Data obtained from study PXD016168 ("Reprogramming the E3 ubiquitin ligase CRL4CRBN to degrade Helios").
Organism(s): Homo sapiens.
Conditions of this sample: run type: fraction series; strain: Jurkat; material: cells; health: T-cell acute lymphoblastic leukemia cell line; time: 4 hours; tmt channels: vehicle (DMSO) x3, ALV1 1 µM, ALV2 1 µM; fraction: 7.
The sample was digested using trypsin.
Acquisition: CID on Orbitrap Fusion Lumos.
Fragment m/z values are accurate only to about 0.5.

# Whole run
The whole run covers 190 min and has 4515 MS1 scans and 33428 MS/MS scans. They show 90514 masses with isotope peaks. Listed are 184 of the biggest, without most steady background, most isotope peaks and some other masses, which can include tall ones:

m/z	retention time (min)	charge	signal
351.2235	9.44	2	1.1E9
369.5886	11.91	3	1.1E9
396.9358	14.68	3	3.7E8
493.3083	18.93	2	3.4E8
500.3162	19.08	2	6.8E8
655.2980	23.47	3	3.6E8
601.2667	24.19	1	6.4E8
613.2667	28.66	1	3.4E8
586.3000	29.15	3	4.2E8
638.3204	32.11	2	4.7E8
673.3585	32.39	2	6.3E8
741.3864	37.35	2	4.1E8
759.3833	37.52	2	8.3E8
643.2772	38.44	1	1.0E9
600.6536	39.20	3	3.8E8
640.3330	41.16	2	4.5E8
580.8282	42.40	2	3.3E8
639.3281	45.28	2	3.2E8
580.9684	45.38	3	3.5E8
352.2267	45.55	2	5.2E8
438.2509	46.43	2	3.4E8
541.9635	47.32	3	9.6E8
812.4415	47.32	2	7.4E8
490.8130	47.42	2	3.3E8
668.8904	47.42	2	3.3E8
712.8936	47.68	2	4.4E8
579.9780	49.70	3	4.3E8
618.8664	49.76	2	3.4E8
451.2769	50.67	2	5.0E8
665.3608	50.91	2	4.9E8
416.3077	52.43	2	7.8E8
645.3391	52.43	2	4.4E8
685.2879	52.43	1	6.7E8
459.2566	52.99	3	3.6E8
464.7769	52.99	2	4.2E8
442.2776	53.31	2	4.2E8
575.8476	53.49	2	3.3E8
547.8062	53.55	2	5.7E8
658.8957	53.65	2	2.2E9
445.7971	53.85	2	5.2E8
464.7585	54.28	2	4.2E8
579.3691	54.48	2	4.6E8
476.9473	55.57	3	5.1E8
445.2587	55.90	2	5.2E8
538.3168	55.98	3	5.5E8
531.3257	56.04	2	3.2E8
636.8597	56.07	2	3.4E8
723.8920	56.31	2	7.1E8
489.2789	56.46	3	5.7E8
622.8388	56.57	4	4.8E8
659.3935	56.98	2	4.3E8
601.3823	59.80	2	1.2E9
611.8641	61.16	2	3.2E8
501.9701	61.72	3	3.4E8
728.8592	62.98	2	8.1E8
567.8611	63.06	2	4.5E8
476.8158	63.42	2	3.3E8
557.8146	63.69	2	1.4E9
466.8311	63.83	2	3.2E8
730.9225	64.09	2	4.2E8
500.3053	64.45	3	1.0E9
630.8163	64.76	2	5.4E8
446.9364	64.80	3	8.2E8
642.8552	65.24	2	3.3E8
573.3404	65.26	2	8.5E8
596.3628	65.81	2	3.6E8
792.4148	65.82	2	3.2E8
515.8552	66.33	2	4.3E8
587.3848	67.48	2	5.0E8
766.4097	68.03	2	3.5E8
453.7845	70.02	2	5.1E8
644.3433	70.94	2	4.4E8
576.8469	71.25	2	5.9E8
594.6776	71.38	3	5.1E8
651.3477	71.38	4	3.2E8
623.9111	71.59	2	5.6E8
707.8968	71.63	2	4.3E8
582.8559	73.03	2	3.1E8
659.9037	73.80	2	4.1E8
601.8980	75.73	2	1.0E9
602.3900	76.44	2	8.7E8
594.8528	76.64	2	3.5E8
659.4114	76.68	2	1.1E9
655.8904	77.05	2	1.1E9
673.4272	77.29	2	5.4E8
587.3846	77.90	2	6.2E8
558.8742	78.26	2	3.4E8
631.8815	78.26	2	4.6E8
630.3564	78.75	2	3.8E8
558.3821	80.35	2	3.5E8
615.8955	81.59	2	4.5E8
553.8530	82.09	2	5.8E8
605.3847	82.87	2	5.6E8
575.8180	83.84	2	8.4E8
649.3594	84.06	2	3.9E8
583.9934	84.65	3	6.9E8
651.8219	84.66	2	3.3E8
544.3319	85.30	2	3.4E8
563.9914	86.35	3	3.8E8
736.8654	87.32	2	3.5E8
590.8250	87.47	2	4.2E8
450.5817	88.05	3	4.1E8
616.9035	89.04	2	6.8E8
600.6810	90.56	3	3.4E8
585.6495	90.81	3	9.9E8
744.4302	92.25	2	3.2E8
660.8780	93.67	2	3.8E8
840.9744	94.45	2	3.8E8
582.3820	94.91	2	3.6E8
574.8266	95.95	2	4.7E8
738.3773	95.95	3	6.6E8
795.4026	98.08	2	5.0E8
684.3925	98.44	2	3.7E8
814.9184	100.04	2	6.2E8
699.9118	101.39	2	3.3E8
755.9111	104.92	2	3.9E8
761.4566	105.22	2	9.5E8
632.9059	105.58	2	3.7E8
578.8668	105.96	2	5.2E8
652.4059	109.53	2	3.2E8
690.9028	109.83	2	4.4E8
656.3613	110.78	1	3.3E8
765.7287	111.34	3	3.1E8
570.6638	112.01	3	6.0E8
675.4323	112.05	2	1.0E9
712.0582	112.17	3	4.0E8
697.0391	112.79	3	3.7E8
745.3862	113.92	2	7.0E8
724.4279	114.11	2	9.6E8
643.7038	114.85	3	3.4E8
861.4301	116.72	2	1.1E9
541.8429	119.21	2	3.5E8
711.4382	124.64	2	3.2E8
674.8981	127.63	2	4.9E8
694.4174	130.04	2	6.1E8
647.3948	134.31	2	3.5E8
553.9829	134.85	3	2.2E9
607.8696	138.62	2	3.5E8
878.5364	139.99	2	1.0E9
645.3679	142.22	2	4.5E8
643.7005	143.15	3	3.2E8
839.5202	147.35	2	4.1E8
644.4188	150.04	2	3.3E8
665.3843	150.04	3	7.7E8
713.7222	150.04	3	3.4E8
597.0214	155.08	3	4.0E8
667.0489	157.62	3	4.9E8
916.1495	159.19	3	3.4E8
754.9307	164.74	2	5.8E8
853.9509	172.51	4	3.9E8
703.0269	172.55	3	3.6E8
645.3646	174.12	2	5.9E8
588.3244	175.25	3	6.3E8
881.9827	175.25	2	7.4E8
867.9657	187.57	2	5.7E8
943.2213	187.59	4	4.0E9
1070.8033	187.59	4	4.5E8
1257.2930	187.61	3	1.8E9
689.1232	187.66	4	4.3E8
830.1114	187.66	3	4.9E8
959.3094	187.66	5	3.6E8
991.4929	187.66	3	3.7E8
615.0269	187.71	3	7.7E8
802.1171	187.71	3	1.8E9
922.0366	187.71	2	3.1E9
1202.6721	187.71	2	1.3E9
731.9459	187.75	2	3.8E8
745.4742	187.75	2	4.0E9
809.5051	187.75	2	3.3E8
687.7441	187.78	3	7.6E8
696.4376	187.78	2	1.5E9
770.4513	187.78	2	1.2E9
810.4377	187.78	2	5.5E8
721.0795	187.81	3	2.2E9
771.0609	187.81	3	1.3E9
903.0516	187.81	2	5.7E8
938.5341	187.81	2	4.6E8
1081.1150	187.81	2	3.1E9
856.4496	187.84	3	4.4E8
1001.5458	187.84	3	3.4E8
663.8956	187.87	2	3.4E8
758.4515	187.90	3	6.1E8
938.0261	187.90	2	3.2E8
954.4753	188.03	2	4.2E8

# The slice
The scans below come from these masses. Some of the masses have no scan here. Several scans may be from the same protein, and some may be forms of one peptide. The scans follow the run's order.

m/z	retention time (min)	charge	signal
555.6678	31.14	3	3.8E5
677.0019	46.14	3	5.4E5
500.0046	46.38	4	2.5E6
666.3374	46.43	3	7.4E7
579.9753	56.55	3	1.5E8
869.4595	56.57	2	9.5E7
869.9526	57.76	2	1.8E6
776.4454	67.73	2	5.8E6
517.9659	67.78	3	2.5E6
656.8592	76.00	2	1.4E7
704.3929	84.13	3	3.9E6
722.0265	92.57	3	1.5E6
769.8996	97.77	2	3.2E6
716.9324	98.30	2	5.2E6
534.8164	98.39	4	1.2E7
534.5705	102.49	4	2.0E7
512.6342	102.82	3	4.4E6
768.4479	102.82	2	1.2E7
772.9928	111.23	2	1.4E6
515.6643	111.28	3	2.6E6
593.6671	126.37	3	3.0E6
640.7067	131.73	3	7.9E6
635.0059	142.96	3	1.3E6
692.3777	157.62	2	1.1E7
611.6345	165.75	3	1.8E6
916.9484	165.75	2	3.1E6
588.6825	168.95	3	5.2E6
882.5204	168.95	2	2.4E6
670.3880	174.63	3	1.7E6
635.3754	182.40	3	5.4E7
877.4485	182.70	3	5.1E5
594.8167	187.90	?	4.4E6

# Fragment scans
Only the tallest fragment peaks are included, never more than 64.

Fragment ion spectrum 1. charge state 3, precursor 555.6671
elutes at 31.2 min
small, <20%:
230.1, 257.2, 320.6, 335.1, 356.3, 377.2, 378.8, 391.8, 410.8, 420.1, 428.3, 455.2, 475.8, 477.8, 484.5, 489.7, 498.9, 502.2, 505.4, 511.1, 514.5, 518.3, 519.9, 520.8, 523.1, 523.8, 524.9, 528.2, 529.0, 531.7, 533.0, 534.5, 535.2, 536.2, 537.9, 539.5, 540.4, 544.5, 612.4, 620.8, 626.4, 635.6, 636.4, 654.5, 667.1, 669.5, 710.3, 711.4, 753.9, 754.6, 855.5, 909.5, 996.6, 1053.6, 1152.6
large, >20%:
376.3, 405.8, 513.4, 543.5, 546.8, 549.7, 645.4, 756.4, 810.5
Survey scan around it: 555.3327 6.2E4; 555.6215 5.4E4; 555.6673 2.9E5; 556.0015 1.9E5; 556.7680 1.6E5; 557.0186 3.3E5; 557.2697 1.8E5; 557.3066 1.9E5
Peak identities: 645.4 = b11++ | 513.4 = y2 | 376.3 = y1 | 549.7 = parent-H2O+++ | 405.8 = b6++ | 810.5 = b6 | 756.4 = y5 | 711.4 = b5 | 257.2 = y2++ | 378.8 = y5++ | 636.4 = b11-H2O++ | 356.3 = b5++ | 669.5 = y4 | 455.2 = b7++ | 1152.6 = b10 | 428.3 = y6++ | 909.5 = b7 | 855.5 = y6 | 377.2 = y1 13C | 612.4 = y3 | 518.3 = b9-H2O++ | 1053.6 = b9 | 654.5 = y11++ | 498.9 = b8++ | 477.8 = y7++ | 514.5 = y2 13C | 996.6 = b8
Top hit: (+229.16)-QGQPAVVSGVHK(+229.16)
Probability correct: 99%
Next best: none found
Protein: Probable JmjC domain-containing histone demethylation protein 2C (JMJD1C, Q15652)

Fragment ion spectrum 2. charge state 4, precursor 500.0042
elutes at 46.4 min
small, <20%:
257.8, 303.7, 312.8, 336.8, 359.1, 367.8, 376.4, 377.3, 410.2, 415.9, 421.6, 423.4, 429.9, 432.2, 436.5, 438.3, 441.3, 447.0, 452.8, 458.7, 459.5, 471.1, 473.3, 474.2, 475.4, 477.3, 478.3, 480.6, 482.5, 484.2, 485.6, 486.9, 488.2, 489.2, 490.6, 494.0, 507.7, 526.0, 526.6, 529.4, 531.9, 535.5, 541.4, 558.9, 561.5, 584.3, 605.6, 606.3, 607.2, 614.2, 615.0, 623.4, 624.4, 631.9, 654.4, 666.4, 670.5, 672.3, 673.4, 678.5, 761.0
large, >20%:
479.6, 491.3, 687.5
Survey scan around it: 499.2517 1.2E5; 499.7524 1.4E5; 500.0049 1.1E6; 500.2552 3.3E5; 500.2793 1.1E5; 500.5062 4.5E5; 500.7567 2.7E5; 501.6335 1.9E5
Peak identities: 687.5 = b10++ | 623.4 = b9++ | 477.3 = y2 | 558.9 = b8++ | 376.4 = y1 | 606.3 = y3-H2O | 535.5 = b3 | 672.3 = b4 | 761.0 = b11++ | 607.2 = y3-H2O 13C | 478.3 = y2 13C | 673.4 = b4 13C | 377.3 = y1 13C
Top hit: (+229.16)-GTFHWSGNEQM(+15.99)TK(+229.16)
Probability correct: 99%
Next best: none found
Protein: Methionine adenosyltransferase 2 subunit beta (MAT2B, Q9NZL9)

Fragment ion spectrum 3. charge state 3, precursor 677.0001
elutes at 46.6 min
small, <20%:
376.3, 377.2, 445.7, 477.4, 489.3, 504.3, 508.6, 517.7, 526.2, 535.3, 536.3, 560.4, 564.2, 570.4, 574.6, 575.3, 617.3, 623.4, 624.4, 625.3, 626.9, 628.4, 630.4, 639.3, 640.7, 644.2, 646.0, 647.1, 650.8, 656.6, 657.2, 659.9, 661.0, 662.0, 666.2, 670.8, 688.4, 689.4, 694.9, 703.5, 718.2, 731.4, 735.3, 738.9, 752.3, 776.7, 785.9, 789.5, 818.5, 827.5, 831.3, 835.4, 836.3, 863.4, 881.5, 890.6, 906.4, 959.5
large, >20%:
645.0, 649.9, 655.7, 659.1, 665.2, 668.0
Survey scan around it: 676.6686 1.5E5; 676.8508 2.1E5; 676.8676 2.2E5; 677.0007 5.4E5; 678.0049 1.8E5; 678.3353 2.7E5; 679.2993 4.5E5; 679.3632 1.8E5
Against scan 2, the neutral mass is about 31.99 Da heavier. Shared peaks include scan 2's b3, y1 and y2. Moved by the same mass, divided by the ion's charge: scan 2's b8++ to 574.6, b9++ to 639.3, b10++ to 703.5, b11++ to 776.7.
Peak identities: 376.3 = y1 | 639.3 = b9++ | 703.5 = b10++ | 776.7 = b11++ | 477.4 = y2 | 624.4 = y3 | 752.3 = y4 | 574.6 = b8++ | 489.3 = b6++ or y6-H2O++ | 535.3 = b3 | 881.5 = y5 | 625.3 = y3 13C | 570.4 = y8++ | 377.2 = y1 13C
Top hit: (+229.16)-GTFHW(+31.99)SGNEQM(+15.99)TK(+229.16)
Probability correct: 85%
Next best: none found
Protein: Methionine adenosyltransferase 2 subunit beta (MAT2B, Q9NZL9)

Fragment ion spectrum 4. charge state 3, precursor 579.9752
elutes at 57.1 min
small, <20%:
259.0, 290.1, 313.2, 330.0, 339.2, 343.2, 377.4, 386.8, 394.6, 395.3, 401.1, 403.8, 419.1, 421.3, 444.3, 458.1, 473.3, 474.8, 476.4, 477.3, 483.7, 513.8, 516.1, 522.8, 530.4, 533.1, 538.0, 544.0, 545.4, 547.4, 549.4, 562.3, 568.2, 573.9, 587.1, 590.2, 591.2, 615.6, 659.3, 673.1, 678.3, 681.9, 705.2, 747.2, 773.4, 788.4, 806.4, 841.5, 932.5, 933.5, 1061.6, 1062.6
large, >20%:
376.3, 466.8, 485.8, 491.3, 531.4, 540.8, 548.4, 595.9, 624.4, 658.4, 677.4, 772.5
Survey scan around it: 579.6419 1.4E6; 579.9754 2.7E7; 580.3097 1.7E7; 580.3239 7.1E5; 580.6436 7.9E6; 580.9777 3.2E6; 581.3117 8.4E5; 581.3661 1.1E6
Peak identities: 548.4 = y3 | 658.4 = b4 | 531.4 = b7++ | 376.3 = y1 | 677.4 = y4 | 595.9 = b8++ | 772.5 = b5 | 491.3 = y2 | 466.8 = b6++ | 624.4 = b9++ | 540.8 = y7++ | 932.5 = b6 | 483.7 = y6++ | 681.9 = b10++ | 1061.6 = b7 | 587.1 = b8-H2O++ | 403.8 = y5++ | 474.8 = y6-H2O++ | 545.4 = b3 | 339.2 = y4++ | 530.4 = y3-H2O | 444.3 = b2 | 806.4 = y5 | 386.8 = b5++ | 773.4 = b5 13C | 549.4 = y3 13C | 343.2 = b1 | 678.3 = y4 13C | 933.5 = b6 13C | 377.4 = y1 13C | 473.3 = y2-H2O | 1062.6 = b7 13C
Top hit: (+229.16)-LTTINC(+57.02)EEGDK(+229.16)
Probability correct: 99%
Next best: none found
Protein: Gamma-interferon-inducible protein 16 (IFI16, Q16666)

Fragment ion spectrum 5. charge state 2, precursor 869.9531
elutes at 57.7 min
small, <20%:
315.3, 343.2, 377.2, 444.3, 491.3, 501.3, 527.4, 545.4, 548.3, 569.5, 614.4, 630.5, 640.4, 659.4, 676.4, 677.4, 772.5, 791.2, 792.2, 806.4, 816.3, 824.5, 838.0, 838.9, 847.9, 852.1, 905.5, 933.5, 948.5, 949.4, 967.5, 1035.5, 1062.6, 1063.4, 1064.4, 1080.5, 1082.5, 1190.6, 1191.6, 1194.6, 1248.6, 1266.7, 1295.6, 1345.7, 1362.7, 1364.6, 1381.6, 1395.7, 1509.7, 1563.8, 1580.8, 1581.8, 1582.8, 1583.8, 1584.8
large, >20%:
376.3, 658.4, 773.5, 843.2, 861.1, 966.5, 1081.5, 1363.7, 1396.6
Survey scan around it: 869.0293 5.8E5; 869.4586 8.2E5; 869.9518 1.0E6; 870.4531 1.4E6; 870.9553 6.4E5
Against scan 4, this peptide measures about 0.99 Da heavier. Shared peaks include scan 4's b2, b3, b4, y1, y2, y3, y4 and y5.
Peak identities: 773.5 = b5 | 966.5 = y6 | 1363.7 = b10 | 1081.5 = y7 | 376.3 = y1 | 1396.6 = y10 | 658.4 = b4 | 861.1 = parent-H2O++ | 545.4 = b3 | 1295.6 = y9 | 548.3 = y3 | 1191.6 = b8 | 1194.6 = y8 | 677.4 = y4 | 343.2 = b1 | 1062.6 = b7 | 949.4 = y6-NH3 | 640.4 = b4-H2O | 967.5 = y6 13C | 444.3 = b2 | 527.4 = b3-H2O | 630.5 = a4 | 806.4 = y5 | 1364.6 = b10 13C | 1082.5 = y7 13C | 377.2 = y1 13C | 948.5 = y6-H2O | 933.5 = b6 | 315.3 = a1 | 1248.6 = b9 | 1345.7 = b10-H2O | 491.3 = y2 | 905.5 = a6
Top hit: (+229.16)-LTTIN(+0.98)C(+57.02)EEGDK(+229.16)
Probability correct: 99%
Next best: none found
Protein: Gamma-interferon-inducible protein 16 (IFI16, Q16666)

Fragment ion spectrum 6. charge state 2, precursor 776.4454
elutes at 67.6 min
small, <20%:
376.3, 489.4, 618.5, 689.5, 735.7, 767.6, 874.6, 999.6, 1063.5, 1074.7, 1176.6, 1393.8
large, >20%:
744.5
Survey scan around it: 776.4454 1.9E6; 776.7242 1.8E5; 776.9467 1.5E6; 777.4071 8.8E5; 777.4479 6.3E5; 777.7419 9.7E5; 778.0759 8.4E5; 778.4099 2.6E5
Peak identities: 489.4 = y2 | 767.6 = parent-H2O++ | 1063.5 = b8 | 874.6 = y6 | 376.3 = y1 | 689.5 = y4 | 1176.6 = b9 | 1074.7 = y8 | 618.5 = y3
Top hit: (+229.16)-TM(+15.99)SINAAELK(+229.16)
Probability correct: 90%
Next best: none found
Protein: Protein virilizer homolog (VIRMA, Q69YN4)

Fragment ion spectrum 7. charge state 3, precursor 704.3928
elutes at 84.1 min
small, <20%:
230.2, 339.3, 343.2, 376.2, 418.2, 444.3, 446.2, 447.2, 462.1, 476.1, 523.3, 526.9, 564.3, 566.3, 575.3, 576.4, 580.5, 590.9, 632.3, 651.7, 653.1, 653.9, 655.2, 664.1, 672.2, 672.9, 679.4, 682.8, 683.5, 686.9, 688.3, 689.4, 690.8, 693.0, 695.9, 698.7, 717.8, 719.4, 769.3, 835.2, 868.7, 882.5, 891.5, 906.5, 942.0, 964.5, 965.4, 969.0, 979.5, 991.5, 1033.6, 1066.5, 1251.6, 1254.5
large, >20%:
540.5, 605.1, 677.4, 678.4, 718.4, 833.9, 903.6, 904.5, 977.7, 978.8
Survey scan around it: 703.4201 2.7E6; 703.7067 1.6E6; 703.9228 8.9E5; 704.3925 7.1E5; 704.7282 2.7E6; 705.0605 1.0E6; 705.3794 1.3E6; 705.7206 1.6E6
Peak identities: 605.1 = b6++ | 677.4 = y4 | 833.9 = y10++ | 903.6 = y6 | 540.5 = b5++ | 446.2 = b2 | 717.8 = b8++ | 698.7 = parent-H2O+++ | 376.2 = y1 | 868.7 = b11++ | 523.3 = y2 | 339.3 = y4++ | 447.2 = b2 13C | 580.5 = y3 | 575.3 = b3-H2O | 418.2 = a2
Top hit: (+229.16)-TDFK(+229.16)EEPEPGFK(+229.16)
Probability correct: 99%
Next best: none found
Protein: Glutamine--tRNA ligase (QARS1, P47897)

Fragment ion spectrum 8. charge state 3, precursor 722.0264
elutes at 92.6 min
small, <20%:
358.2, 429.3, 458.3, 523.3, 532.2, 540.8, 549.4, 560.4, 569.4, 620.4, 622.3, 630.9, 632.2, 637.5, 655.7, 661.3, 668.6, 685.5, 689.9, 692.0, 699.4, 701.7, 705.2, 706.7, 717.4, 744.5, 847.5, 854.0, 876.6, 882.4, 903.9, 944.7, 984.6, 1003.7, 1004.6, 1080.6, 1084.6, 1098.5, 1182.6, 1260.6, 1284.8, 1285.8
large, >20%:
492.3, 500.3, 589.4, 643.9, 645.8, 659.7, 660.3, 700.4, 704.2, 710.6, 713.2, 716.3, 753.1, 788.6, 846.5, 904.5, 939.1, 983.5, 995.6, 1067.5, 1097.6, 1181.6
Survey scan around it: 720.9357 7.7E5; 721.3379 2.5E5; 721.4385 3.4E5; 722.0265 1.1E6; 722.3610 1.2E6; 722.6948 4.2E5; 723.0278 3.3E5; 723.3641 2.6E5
Peak identities: 660.3 = b4 | 846.5 = y7 | 904.5 = b6 | 983.5 = y8 | 1097.6 = y9 | 492.3 = y8++ | 700.4 = y6-NH3 | 1181.6 = b8 | 788.6 = b11++ | 939.1 = b14++ | 995.6 = b15++ | 753.1 = y12++ | 1067.5 = b7 | 500.3 = b3 | 589.4 = y5 | 699.4 = y6-H2O | 1260.6 = y10 | 458.3 = y4 | 630.9 = y10++ | 549.4 = y9++ | 882.4 = b13++ | 429.3 = b2 | 854.0 = b12++ | 847.5 = y7 13C | 661.3 = b4 13C | 903.9 = y15++ | 984.6 = y8 13C | 1098.5 = y9 13C | 1182.6 = b8 13C | 717.4 = y6 | 358.2 = b1 | 1080.6 = y9-NH3
Top hit: (+229.16)-QAAC(+57.02)PFYNHEQMGLLR
Probability correct: 99%
Next best: none found
Protein: ATP-dependent DNA helicase DDX11 (DDX11, Q96FC9) (or a close relative)

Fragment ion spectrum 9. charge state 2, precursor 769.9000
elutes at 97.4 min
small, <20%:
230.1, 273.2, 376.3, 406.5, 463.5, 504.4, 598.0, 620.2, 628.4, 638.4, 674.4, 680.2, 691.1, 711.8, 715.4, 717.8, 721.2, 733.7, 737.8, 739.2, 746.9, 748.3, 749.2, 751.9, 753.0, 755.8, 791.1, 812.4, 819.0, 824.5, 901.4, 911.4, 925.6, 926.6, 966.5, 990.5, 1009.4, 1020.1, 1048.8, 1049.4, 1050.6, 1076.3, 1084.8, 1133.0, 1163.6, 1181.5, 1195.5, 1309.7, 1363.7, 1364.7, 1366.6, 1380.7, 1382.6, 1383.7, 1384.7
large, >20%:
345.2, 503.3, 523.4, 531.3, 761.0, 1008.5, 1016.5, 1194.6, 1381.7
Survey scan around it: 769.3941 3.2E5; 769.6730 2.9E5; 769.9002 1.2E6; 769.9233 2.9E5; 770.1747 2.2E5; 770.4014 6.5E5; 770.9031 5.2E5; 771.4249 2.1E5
Peak identities: 523.4 = y2 | 1016.5 = b7 | 1008.5 = y7 | 531.3 = b2 | 345.2 = b1 | 1194.6 = y8 | 761.0 = parent-H2O++ | 503.3 = a2 | 1163.6 = b8 | 376.3 = y1 | 638.4 = y3 | 901.4 = b6 | 911.4 = y6 | 824.5 = y5 | 1009.4 = y7 13C | 715.4 = b4 | 628.4 = b3 | 598.0 = y8++ | 990.5 = y7-H2O | 1195.5 = y8 13C
Top hit: (+229.16)-DWPSGEDFK(+229.16)
Probability correct: 99%
Next best: none found
Protein: Probable JmjC domain-containing histone demethylation protein 2C (JMJD1C, Q15652)

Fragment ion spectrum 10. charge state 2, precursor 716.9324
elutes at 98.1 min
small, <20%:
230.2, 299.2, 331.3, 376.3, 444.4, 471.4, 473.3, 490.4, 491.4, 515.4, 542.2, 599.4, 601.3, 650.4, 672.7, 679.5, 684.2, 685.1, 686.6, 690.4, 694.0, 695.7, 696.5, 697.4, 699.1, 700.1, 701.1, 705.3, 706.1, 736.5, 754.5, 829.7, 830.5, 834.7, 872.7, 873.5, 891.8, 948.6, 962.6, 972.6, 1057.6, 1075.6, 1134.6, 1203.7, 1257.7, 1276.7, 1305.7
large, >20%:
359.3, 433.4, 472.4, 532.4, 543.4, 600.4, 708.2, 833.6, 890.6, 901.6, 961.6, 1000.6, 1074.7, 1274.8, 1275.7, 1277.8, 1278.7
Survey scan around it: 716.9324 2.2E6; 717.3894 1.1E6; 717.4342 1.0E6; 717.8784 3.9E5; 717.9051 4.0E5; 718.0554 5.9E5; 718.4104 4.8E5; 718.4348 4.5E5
Peak identities: 890.6 = y7 | 543.4 = b3 | 833.6 = y6 | 961.6 = y8 | 600.4 = b4 | 472.4 = b2 | 359.3 = b1 | 433.4 = y2 | 1074.7 = y9 | 708.2 = parent-H2O++ | 1000.6 = b8 | 532.4 = y3 | 901.6 = b7 | 376.3 = y1 | 331.3 = a1 | 679.5 = y4 | 444.4 = a2 | 873.5 = y7-NH3 or a7 | 754.5 = b6 | 515.4 = a3 or y3-NH3 | 1057.6 = b9 | 736.5 = y5 | 1075.6 = y9 13C | 473.3 = b2 13C | 834.7 = y6 13C | 697.4 = b5 | 872.7 = y7-H2O | 972.6 = a8 | 601.3 = b4 13C | 962.6 = y8 13C
Top hit: (+229.16)-ELAGPGFVGK(+229.16)
Probability correct: 99%
Next best: none found
Protein: Protein FAM222B (FAM222B, Q8WU58)

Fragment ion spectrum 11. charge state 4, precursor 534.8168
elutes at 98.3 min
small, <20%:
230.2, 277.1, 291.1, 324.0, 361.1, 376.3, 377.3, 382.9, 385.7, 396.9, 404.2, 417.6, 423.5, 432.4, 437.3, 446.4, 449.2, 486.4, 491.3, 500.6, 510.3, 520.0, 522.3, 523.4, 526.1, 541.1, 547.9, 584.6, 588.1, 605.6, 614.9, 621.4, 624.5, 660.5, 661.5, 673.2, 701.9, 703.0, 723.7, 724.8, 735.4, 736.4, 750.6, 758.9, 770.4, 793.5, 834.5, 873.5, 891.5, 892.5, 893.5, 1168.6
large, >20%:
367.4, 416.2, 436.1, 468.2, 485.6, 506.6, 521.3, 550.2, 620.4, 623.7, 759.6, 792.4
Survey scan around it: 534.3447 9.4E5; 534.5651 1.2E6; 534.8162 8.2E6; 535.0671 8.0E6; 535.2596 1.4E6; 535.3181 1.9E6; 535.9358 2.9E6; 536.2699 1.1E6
Peak identities: 623.7 = y6++ | 436.1 = y3++ | 416.2 = y6+++ | 506.6 = y9+++ | 550.2 = y5++ | 485.6 = y4++ | 468.2 = y8+++ | 367.4 = y2++ | 620.4 = b4 | 521.3 = b3 | 792.4 = b6 | 891.5 = b7 | 449.2 = y7+++ | 376.3 = y1 | 793.5 = b6 13C | 621.4 = b4 13C | 758.9 = y9++ | 735.4 = b5 | 673.2 = y7++ | 522.3 = b3 13C | 446.4 = b7++ | 736.4 = b5 13C | 377.3 = y1 13C | 396.9 = b6++
Top hit: (+229.16)-GSFVN(+0.98)GVFEVHK(+229.16)K(+229.16)
Probability correct: 95%
Next best: none found
Protein: Gamma-interferon-inducible protein 16 (IFI16, Q16666)

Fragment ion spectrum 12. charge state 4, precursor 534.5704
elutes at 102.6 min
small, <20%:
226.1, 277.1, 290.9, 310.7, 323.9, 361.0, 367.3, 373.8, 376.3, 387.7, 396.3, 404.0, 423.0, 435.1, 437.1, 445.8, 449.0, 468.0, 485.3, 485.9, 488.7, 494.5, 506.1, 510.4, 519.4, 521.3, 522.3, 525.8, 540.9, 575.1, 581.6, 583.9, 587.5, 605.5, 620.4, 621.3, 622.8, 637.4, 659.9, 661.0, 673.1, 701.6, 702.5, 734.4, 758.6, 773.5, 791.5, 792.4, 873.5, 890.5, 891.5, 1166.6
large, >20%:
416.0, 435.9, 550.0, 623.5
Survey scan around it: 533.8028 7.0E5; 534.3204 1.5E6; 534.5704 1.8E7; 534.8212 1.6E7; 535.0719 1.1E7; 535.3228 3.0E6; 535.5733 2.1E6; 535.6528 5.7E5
Compared with scan 11, the neutral mass is about 0.99 Da lighter. Shared peaks include scan 11's y2++, y3++, y4++, y5++, y6++, y6+++, y7++ and y9++.
Peak identities: 623.5 = y6++ | 435.9 = y3++ | 416.0 = y6+++ | 550.0 = y5++ | 791.5 = b6 | 485.3 = y4++ | 367.3 = y2++ | 396.3 = b6++ | 587.5 = b12+++ | 701.6 = y8++ | 890.5 = b7 | 620.4 = b4 | 521.3 = b3 | 376.3 = y1 | 758.6 = y9++ | 445.8 = b7++ | 673.1 = y7++ | 792.4 = b6 13C | 734.4 = b5 | 891.5 = b7 13C | 519.4 = b8++ | 773.5 = b6-H2O | 621.3 = b4 13C | 1166.6 = b9 | 522.3 = b3 13C
Top hit: (+229.16)-GSFVNGVFEVHK(+229.16)K(+229.16)
Probability correct: 99%
Next best: none found
Protein: Gamma-interferon-inducible protein 16 (IFI16, Q16666)

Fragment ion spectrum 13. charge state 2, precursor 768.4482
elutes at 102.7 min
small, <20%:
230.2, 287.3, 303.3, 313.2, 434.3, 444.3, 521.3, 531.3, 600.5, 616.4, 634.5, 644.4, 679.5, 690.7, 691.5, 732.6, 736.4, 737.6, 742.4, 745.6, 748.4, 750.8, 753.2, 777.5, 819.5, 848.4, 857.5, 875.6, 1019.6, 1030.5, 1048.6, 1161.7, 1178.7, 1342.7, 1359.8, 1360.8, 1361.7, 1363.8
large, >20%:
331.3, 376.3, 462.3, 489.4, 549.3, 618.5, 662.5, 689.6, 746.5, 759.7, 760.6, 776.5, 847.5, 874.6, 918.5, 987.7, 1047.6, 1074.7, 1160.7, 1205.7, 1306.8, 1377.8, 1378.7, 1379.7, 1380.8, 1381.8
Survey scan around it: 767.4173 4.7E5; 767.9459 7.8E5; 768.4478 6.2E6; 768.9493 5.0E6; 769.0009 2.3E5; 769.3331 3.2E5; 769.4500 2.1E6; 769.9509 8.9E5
Relative to scan 6, the neutral mass is about 15.99 Da lighter. The peaks in common include scan 6's y1, y2, y3, y4, y6 and y8. Moved by the same mass: that scan's b8 to 1047.6, b9 to 1160.7.
Peak identities: 759.7 = parent-H2O++ | 1047.6 = b8 | 874.6 = y6 | 489.4 = y2 | 689.6 = y4 | 1074.7 = y8 | 847.5 = b6 | 549.3 = b3 | 1205.7 = y9 | 376.3 = y1 | 662.5 = b4 | 1160.7 = b9 | 618.5 = y3 | 918.5 = b7 | 776.5 = b5 | 987.7 = y7 | 462.3 = b2 | 331.3 = b1 | 644.4 = b4-H2O | 634.5 = a4 | 531.3 = b3-H2O | 857.5 = y6-NH3 | 521.3 = a3 | 434.3 = a2 | 1019.6 = a8 | 690.7 = y4 13C | 600.5 = y3-H2O | 303.3 = a1 | 819.5 = a6 | 875.6 = y6 13C | 1048.6 = b8 13C | 444.3 = b2-H2O | 1161.7 = b9 13C | 777.5 = b5 13C | 848.4 = b6 13C | 1030.5 = b8-NH3
Top hit: (+229.16)-TMSINAAELK(+229.16)
Probability correct: 99%
Next best: none found
Protein: Protein virilizer homolog (VIRMA, Q69YN4)

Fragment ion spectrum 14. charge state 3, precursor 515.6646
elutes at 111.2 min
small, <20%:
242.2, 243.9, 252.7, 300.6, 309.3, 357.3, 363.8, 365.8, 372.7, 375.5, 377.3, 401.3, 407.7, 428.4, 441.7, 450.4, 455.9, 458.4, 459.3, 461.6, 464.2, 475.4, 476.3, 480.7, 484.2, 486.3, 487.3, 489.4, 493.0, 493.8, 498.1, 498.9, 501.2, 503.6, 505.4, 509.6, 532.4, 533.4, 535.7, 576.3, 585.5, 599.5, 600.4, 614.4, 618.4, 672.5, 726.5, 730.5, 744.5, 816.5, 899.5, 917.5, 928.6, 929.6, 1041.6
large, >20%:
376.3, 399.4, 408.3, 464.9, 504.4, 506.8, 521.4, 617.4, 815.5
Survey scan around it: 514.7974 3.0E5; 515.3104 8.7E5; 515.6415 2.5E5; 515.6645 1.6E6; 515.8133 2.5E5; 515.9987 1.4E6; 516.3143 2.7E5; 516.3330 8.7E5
Peak identities: 464.9 = b8++ | 504.4 = y2 | 376.3 = y1 | 815.5 = b7 | 408.3 = b7++ | 399.4 = b7-H2O++ | 617.4 = y3 | 521.4 = b9++ | 928.6 = b8 | 309.3 = y3++ | 585.5 = b10++ | 365.8 = y4++ | 816.5 = b7 13C | 505.4 = y2 13C | 377.3 = y1 13C | 929.6 = b8 13C | 252.7 = y2++ | 487.3 = y2-NH3 | 363.8 = b6-H2O++ | 618.4 = y3 13C | 730.5 = y4 | 486.3 = y2-H2O | 455.9 = b8-H2O++ | 428.4 = b2 | 576.3 = b10-H2O++ | 1041.6 = b9 | 744.5 = b6
Top hit: (+229.16)-VVTAGSAILQK(+229.16)
Probability correct: 99%
Next best: none found
Protein: Protein virilizer homolog (VIRMA, Q69YN4)

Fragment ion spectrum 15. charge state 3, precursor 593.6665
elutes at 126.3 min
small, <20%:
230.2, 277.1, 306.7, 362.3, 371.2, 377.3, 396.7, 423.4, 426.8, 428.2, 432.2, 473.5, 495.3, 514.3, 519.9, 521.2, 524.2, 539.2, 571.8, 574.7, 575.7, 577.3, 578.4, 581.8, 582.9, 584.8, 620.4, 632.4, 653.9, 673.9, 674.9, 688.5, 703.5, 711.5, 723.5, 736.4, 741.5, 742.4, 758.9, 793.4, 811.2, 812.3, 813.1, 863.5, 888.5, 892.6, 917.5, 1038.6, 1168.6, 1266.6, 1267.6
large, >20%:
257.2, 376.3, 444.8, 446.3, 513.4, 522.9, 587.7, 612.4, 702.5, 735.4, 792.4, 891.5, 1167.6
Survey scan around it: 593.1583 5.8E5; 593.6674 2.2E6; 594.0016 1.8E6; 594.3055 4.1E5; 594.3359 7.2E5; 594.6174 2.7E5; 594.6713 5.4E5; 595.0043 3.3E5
Relative to scan 11, this peptide measures about 357.26 Da lighter. Shared peaks include scan 11's b3, b4, b5, b6, b6++, b7, b7++ and y1. Shifted by that mass, divided by the ion's charge: scan 11's y3++ to 257.2 (y2++ here), y4++ to 306.7 (y3++ here), y5++ to 371.2 (y4++ here), y6++ to 444.8 (y5++ here).
Peak identities: 513.4 = y2 | 891.5 = b7 | 376.3 = y1 | 522.9 = y7++ | 735.4 = b5 | 792.4 = b6 | 612.4 = y3 | 444.8 = y5++ | 702.5 = b11++ | 257.2 = y2++ | 587.7 = parent-H2O+++ | 446.3 = b7++ | 1167.6 = b9 | 1266.6 = b10 | 519.9 = b8++ | 741.5 = y4 | 306.7 = y3++ | 584.8 = b9++ | 888.5 = y5 | 1038.6 = b8 | 892.6 = b7 13C | 396.7 = b6++ | 514.3 = y2 13C | 620.4 = b4 | 736.4 = b5 13C | 521.2 = b3 | 495.3 = y2-H2O | 371.2 = y4++ | 1168.6 = b9 13C | 1267.6 = b10 13C | 377.3 = y1 13C | 742.4 = y4 13C | 793.4 = b6 13C | 723.5 = y4-H2O
Top hit: (+229.16)-GSFVN(+0.98)GVFEVHK(+229.16)
Probability correct: 99%
Next best: none found
Protein: Gamma-interferon-inducible protein 16 (IFI16, Q16666)

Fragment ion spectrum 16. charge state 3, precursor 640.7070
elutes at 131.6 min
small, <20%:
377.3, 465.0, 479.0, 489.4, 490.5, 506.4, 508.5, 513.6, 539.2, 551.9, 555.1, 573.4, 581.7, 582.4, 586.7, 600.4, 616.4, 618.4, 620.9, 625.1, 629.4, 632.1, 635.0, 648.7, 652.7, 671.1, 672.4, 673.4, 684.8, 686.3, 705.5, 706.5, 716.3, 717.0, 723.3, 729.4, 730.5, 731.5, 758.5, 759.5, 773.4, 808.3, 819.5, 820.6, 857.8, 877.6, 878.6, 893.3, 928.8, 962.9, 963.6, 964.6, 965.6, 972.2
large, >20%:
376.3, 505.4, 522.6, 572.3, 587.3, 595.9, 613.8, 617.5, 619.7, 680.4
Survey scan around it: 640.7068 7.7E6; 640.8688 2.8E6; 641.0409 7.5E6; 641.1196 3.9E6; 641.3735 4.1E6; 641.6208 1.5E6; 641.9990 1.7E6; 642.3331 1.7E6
Peak identities: 680.4 = y9-H2O++ | 595.9 = b8++ | 376.3 = y1 | 522.6 = b7++ | 617.5 = y3 | 773.4 = b11++ | 489.4 = y2 | 513.6 = b7-H2O++ | 652.7 = b9++ | 635.0 = parent-H2O+++ | 877.6 = y5 | 672.4 = b4 | 377.3 = y1 13C | 819.5 = b5 | 673.4 = b4 13C
Top hit: (+229.16)-LISEM(+15.99)HSFIQIK(+229.16)
Probability correct: 99%
Next best: none found
Protein: Gamma-interferon-inducible protein 16 (IFI16, Q16666)

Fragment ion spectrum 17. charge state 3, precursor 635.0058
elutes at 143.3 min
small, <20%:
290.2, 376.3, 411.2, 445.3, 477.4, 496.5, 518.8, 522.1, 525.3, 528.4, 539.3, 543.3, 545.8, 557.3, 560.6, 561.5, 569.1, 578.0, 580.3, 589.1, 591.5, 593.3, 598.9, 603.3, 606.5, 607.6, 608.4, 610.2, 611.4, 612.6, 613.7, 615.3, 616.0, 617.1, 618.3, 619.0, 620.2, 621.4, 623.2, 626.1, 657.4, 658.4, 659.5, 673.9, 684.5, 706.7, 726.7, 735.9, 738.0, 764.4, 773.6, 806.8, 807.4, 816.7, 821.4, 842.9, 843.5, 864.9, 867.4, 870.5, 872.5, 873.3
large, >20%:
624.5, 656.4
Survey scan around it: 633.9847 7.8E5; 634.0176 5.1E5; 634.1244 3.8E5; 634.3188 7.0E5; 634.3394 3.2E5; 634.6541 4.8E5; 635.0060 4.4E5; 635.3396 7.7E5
Peak identities: 624.5 = y9++ | 656.4 = b6 | 673.9 = y10++ | 657.4 = b6 13C | 376.3 = y1 | 445.3 = y6++ | 557.3 = b5 | 518.8 = y7++ | 539.3 = b5-H2O | 764.4 = b14++
Top hit: SLDIQVPNFPADETK(+229.16)
Probability correct: 99%
Next best: none found
Protein: Glutamine--tRNA ligase (QARS1, P47897)

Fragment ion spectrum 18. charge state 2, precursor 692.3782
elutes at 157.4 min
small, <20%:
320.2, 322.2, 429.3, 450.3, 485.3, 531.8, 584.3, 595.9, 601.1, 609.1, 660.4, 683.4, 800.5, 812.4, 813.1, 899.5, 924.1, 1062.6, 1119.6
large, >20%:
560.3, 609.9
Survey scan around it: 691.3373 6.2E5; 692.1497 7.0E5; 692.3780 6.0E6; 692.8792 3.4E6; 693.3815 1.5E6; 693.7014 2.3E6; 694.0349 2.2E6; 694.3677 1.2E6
Peak identities: 899.5 = b7 | 1119.6 = b9 | 1062.6 = b8 | 485.3 = y4 | 800.5 = b6 | 429.3 = b2 | 322.2 = y3
Top hit: (+229.16)-QASGNIVYGVF
Probability correct: 90%
Next best: none found
Protein: Gamma-interferon-inducible protein 16 (IFI16, Q16666)

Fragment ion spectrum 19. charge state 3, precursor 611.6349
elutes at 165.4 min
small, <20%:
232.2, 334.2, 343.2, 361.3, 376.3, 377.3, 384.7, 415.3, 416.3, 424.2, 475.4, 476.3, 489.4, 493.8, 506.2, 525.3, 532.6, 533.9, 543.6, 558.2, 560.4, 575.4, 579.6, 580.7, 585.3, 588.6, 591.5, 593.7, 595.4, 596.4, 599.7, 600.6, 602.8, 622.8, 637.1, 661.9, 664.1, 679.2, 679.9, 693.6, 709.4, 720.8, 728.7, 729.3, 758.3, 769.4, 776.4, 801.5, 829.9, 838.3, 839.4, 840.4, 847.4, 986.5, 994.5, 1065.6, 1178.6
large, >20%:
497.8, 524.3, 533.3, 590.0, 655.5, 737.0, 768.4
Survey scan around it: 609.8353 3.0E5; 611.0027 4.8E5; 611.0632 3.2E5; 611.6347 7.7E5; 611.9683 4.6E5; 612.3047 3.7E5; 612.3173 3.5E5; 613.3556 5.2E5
Peak identities: 655.5 = b10++ or y5 | 590.0 = b9++ | 533.3 = b8++ | 524.3 = y4 | 497.8 = b7++ | 768.4 = y6 | 737.0 = b11++ or y13-H2O++ | 847.4 = b6 | 839.4 = y7 | 801.5 = b12++ | 1065.6 = b8 | 361.3 = y3 | 986.5 = y8 | 493.8 = y8++ | 525.3 = y4 13C | 232.2 = y2 | 769.4 = y6 13C | 994.5 = b7 | 384.7 = y6++ | 1178.6 = b9 | 776.4 = b5 | 840.4 = y7 13C
Top hit: (+229.16)-LDGC(+57.02)TAFALMYEGR
Probability correct: 99%
Next best: none found
Protein: Bifunctional 3'-phosphoadenosine 5'-phosphosulfate synthase 1 (PAPSS1, O43252)

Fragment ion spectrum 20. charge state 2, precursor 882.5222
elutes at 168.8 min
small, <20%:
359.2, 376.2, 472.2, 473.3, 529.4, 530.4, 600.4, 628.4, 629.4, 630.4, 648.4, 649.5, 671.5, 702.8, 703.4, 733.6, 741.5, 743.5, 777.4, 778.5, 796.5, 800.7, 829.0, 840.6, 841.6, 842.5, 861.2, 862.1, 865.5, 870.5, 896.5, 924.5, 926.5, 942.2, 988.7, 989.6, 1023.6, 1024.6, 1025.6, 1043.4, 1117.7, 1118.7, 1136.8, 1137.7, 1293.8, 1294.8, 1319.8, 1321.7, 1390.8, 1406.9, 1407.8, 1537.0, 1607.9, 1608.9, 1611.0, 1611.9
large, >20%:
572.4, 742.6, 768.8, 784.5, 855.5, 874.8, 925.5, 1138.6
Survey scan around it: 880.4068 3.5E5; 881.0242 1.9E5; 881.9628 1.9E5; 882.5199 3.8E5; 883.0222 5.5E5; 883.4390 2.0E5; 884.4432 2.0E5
Peak identities: 703.4 = y11++ | 741.5 = b5 | 628.4 = b4 | 924.5 = y6 | 529.4 = b3 | 840.6 = b6 | 648.4 = y4 | 1136.8 = y8 | 777.4 = y5 | 359.2 = b1 | 1118.7 = y8-H2O | 1023.6 = y7 | 472.2 = b2 | 376.2 = y1 | 600.4 = a4
Top hit: (+229.16)-ELGVLVFENSAK(+229.16)
Probability correct: 99%
Next best: none found
Protein: General transcription factor IIH subunit 4 (GTF2H4, Q92759)

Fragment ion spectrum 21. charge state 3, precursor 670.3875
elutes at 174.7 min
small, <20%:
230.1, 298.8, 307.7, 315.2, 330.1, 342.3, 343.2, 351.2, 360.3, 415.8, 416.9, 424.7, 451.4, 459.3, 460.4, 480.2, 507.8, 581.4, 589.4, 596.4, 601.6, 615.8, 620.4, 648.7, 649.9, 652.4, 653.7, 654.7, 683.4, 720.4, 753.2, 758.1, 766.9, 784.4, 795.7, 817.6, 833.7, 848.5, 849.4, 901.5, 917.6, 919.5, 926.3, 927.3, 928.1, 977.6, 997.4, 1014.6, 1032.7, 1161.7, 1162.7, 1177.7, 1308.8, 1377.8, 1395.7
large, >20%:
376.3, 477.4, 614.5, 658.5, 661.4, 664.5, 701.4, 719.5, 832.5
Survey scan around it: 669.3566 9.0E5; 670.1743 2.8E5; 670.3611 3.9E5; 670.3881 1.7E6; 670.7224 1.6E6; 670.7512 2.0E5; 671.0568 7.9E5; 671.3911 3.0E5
Peak identities: 477.4 = y2 | 664.5 = parent-H2O+++ | 614.5 = y3 | 701.4 = y4 | 376.3 = y1 | 719.5 = b4 | 832.5 = b5 | 1161.7 = b8 | 451.4 = b6-H2O++ | 817.6 = b12++ | 848.5 = y5 | 758.1 = b11-H2O++ | 901.5 = b6-H2O | 919.5 = b6 | 507.8 = b7-H2O++ | 1395.7 = b10 | 596.4 = y3-H2O | 620.4 = b3 | 581.4 = b8++ | 766.9 = b11++ | 460.4 = b6++ or y2-NH3 | 307.7 = y3++ | 683.4 = y4-H2O | 1032.7 = b7 | 589.4 = y8++ | 1308.8 = b9 | 1014.6 = b7-H2O | 977.6 = y6 | 1377.8 = b10-H2O | 1162.7 = b8 13C | 849.4 = y5 13C | 720.4 = b4 13C | 351.2 = y4++ | 1177.7 = y8 | 459.3 = y2-H2O | 315.2 = a1
Top hit: (+229.16)-LYNVISLEFSHTK(+229.16)
Probability correct: 99%
Next best: none found
Protein: Lysine-specific demethylase 2B (KDM2B, Q8NHM5)

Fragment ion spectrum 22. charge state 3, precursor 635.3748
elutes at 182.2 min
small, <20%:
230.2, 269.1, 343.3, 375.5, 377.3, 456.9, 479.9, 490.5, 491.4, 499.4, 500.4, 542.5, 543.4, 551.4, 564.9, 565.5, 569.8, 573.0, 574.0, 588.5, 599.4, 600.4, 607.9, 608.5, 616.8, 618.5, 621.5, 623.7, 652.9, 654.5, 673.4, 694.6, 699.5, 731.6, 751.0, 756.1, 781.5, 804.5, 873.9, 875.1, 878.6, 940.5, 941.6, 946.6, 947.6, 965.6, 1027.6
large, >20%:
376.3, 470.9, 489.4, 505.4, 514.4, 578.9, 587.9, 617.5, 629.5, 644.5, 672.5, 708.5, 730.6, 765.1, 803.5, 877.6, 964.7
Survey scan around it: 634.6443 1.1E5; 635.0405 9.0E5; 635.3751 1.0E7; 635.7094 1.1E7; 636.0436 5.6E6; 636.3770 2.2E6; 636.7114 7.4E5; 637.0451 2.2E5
Against scan 16, the neutral mass is about 16.00 Da lighter. Recurring here: scan 16's b4, y1, y2, y3 and y5. Shifted by that mass, divided by the ion's charge: scan 16's b5 to 803.5, b7++ to 514.4, b8++ to 587.9, b9++ to 644.5, b11++ to 765.1.
Peak identities: 578.9 = b8-H2O++ | 617.5 = y3 | 708.5 = b10++ | 514.4 = b7++ | 505.4 = b7-H2O++ | 489.4 = y2 | 376.3 = y1 | 730.6 = y4 | 470.9 = b6++ | 587.9 = b8++ | 803.5 = b5 | 765.1 = b11++ | 672.5 = b4 | 644.5 = b9++ | 877.6 = y5 | 629.5 = parent-H2O+++ | 964.7 = y6 | 616.8 = y8++ | 607.9 = y8-H2O++ | 600.4 = y3-NH3 | 618.5 = y3 13C | 940.5 = b6 | 551.4 = y7++ | 599.4 = y3-H2O | 731.6 = y4 13C | 804.5 = b5 13C | 965.6 = y6 13C | 878.6 = y5 13C | 673.4 = b4 13C | 490.5 = y2 13C | 946.6 = y6-H2O | 377.3 = y1 13C | 1027.6 = b7 | 941.6 = b6 13C | 781.5 = y11++ | 343.3 = b1 | 654.5 = b4-H2O | 543.4 = b3
Top hit: (+229.16)-LISEMHSFIQIK(+229.16)
Probability correct: 99%
Next best: none found
Protein: Gamma-interferon-inducible protein 16 (IFI16, Q16666)

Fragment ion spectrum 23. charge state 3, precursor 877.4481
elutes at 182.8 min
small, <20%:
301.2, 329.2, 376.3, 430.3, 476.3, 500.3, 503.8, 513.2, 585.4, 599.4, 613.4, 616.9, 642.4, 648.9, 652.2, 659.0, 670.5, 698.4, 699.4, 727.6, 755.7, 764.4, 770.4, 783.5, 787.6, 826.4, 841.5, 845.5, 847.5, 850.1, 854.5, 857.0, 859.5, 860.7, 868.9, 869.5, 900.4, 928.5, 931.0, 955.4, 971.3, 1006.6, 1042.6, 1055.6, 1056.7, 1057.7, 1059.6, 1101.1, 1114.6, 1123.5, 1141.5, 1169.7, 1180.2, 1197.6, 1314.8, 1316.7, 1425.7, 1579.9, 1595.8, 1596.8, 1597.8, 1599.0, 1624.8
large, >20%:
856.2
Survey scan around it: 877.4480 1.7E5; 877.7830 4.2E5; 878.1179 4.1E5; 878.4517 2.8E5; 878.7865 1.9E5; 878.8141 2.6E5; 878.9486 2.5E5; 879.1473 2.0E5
Peak identities: 1006.6 = y8 | 770.4 = y6 | 1316.7 = y10 | 1169.7 = y9 | 648.9 = b9-H2O++ | 1314.8 = b9 | 869.5 = y7 | 503.8 = y8++ | 585.4 = y9++ | 1180.2 = b17++ | 1624.8 = b11 | 659.0 = y10++ | 513.2 = y4 | 1101.1 = y17++ | 1114.6 = b7 | 642.4 = y5 | 430.3 = b2 | 1197.6 = b8-H2O | 931.0 = b13++ | 1059.6 = b15++ | 1123.5 = b16++
Top hit: (+229.16)-SLPM(+15.99)NYYTVFYHVQEQLPR
Probability correct: 99%
Next best: none found
Protein: 2-hydroxyacyl-CoA lyase 1 (HACL1, Q9UJ83)

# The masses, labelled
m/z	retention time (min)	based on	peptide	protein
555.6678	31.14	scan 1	(+229.16)-QGQPAVVSGVHK(+229.16)	JMJD1C
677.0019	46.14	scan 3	(+229.16)-GTFHW(+31.99)SGNEQM(+15.99)TK(+229.16)	MAT2B
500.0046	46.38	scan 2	(+229.16)-GTFHWSGNEQM(+15.99)TK(+229.16)	MAT2B
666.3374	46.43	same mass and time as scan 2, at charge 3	(+229.16)-GTFHWSGNEQM(+15.99)TK(+229.16)	MAT2B
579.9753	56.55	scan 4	(+229.16)-LTTINC(+57.02)EEGDK(+229.16)	IFI16
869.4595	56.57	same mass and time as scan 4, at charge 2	(+229.16)-LTTINC(+57.02)EEGDK(+229.16)	IFI16
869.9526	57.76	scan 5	(+229.16)-LTTIN(+0.98)C(+57.02)EEGDK(+229.16)	IFI16
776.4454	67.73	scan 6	(+229.16)-TM(+15.99)SINAAELK(+229.16)	VIRMA
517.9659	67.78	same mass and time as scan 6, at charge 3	(+229.16)-TM(+15.99)SINAAELK(+229.16)	VIRMA
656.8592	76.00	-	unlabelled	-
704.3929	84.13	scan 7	(+229.16)-TDFK(+229.16)EEPEPGFK(+229.16)	QARS1
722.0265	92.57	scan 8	(+229.16)-QAAC(+57.02)PFYNHEQMGLLR	DDX11 (or a close relative)
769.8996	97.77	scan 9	(+229.16)-DWPSGEDFK(+229.16)	JMJD1C
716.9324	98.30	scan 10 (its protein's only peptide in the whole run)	(+229.16)-ELAGPGFVGK(+229.16)	FAM222B (rests on one peptide)
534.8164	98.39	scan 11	(+229.16)-GSFVN(+0.98)GVFEVHK(+229.16)K(+229.16)	IFI16
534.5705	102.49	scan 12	(+229.16)-GSFVNGVFEVHK(+229.16)K(+229.16)	IFI16
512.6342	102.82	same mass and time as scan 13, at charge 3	(+229.16)-TMSINAAELK(+229.16)	VIRMA
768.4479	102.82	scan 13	(+229.16)-TMSINAAELK(+229.16)	VIRMA
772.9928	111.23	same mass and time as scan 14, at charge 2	(+229.16)-VVTAGSAILQK(+229.16)	VIRMA
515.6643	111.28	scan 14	(+229.16)-VVTAGSAILQK(+229.16)	VIRMA
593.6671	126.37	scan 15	(+229.16)-GSFVN(+0.98)GVFEVHK(+229.16)	IFI16
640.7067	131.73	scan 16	(+229.16)-LISEM(+15.99)HSFIQIK(+229.16)	IFI16
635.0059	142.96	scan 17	SLDIQVPNFPADETK(+229.16)	QARS1
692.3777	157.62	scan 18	(+229.16)-QASGNIVYGVF	IFI16
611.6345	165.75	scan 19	(+229.16)-LDGC(+57.02)TAFALMYEGR	PAPSS1
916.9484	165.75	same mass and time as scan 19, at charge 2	(+229.16)-LDGC(+57.02)TAFALMYEGR	PAPSS1
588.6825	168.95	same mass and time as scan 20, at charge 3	(+229.16)-ELGVLVFENSAK(+229.16)	GTF2H4
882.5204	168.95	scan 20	(+229.16)-ELGVLVFENSAK(+229.16)	GTF2H4
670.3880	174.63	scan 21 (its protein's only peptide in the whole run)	(+229.16)-LYNVISLEFSHTK(+229.16)	KDM2B (rests on one peptide)
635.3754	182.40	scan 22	(+229.16)-LISEMHSFIQIK(+229.16)	IFI16
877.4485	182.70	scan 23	(+229.16)-SLPM(+15.99)NYYTVFYHVQEQLPR	HACL1
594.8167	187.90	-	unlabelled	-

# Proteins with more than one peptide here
- Scans 1 and 9: 2 peptides of Probable JmjC domain-containing histone demethylation protein 2C (JMJD1C, Q15652). These scans cover residues 2188-2199 and 2263-2271 of its 2540 residues.
- Scans 4, 5, 11, 12, 15, 16, 18 and 22: 5 peptides of Gamma-interferon-inducible protein 16 (IFI16, Q16666). These scans cover residues 310-320, 378-389, 684-696 and 722-732 of its 785 residues.
- Scans 6, 13 and 14: 2 peptides of Protein virilizer homolog (VIRMA, Q69YN4). These scans cover residues 546-556 and 1430-1439 of its 1812 residues.
- Scans 7 and 17: 2 peptides of Glutamine--tRNA ligase (QARS1, P47897). These scans cover residues 587-601 and 617-628 of its 775 residues.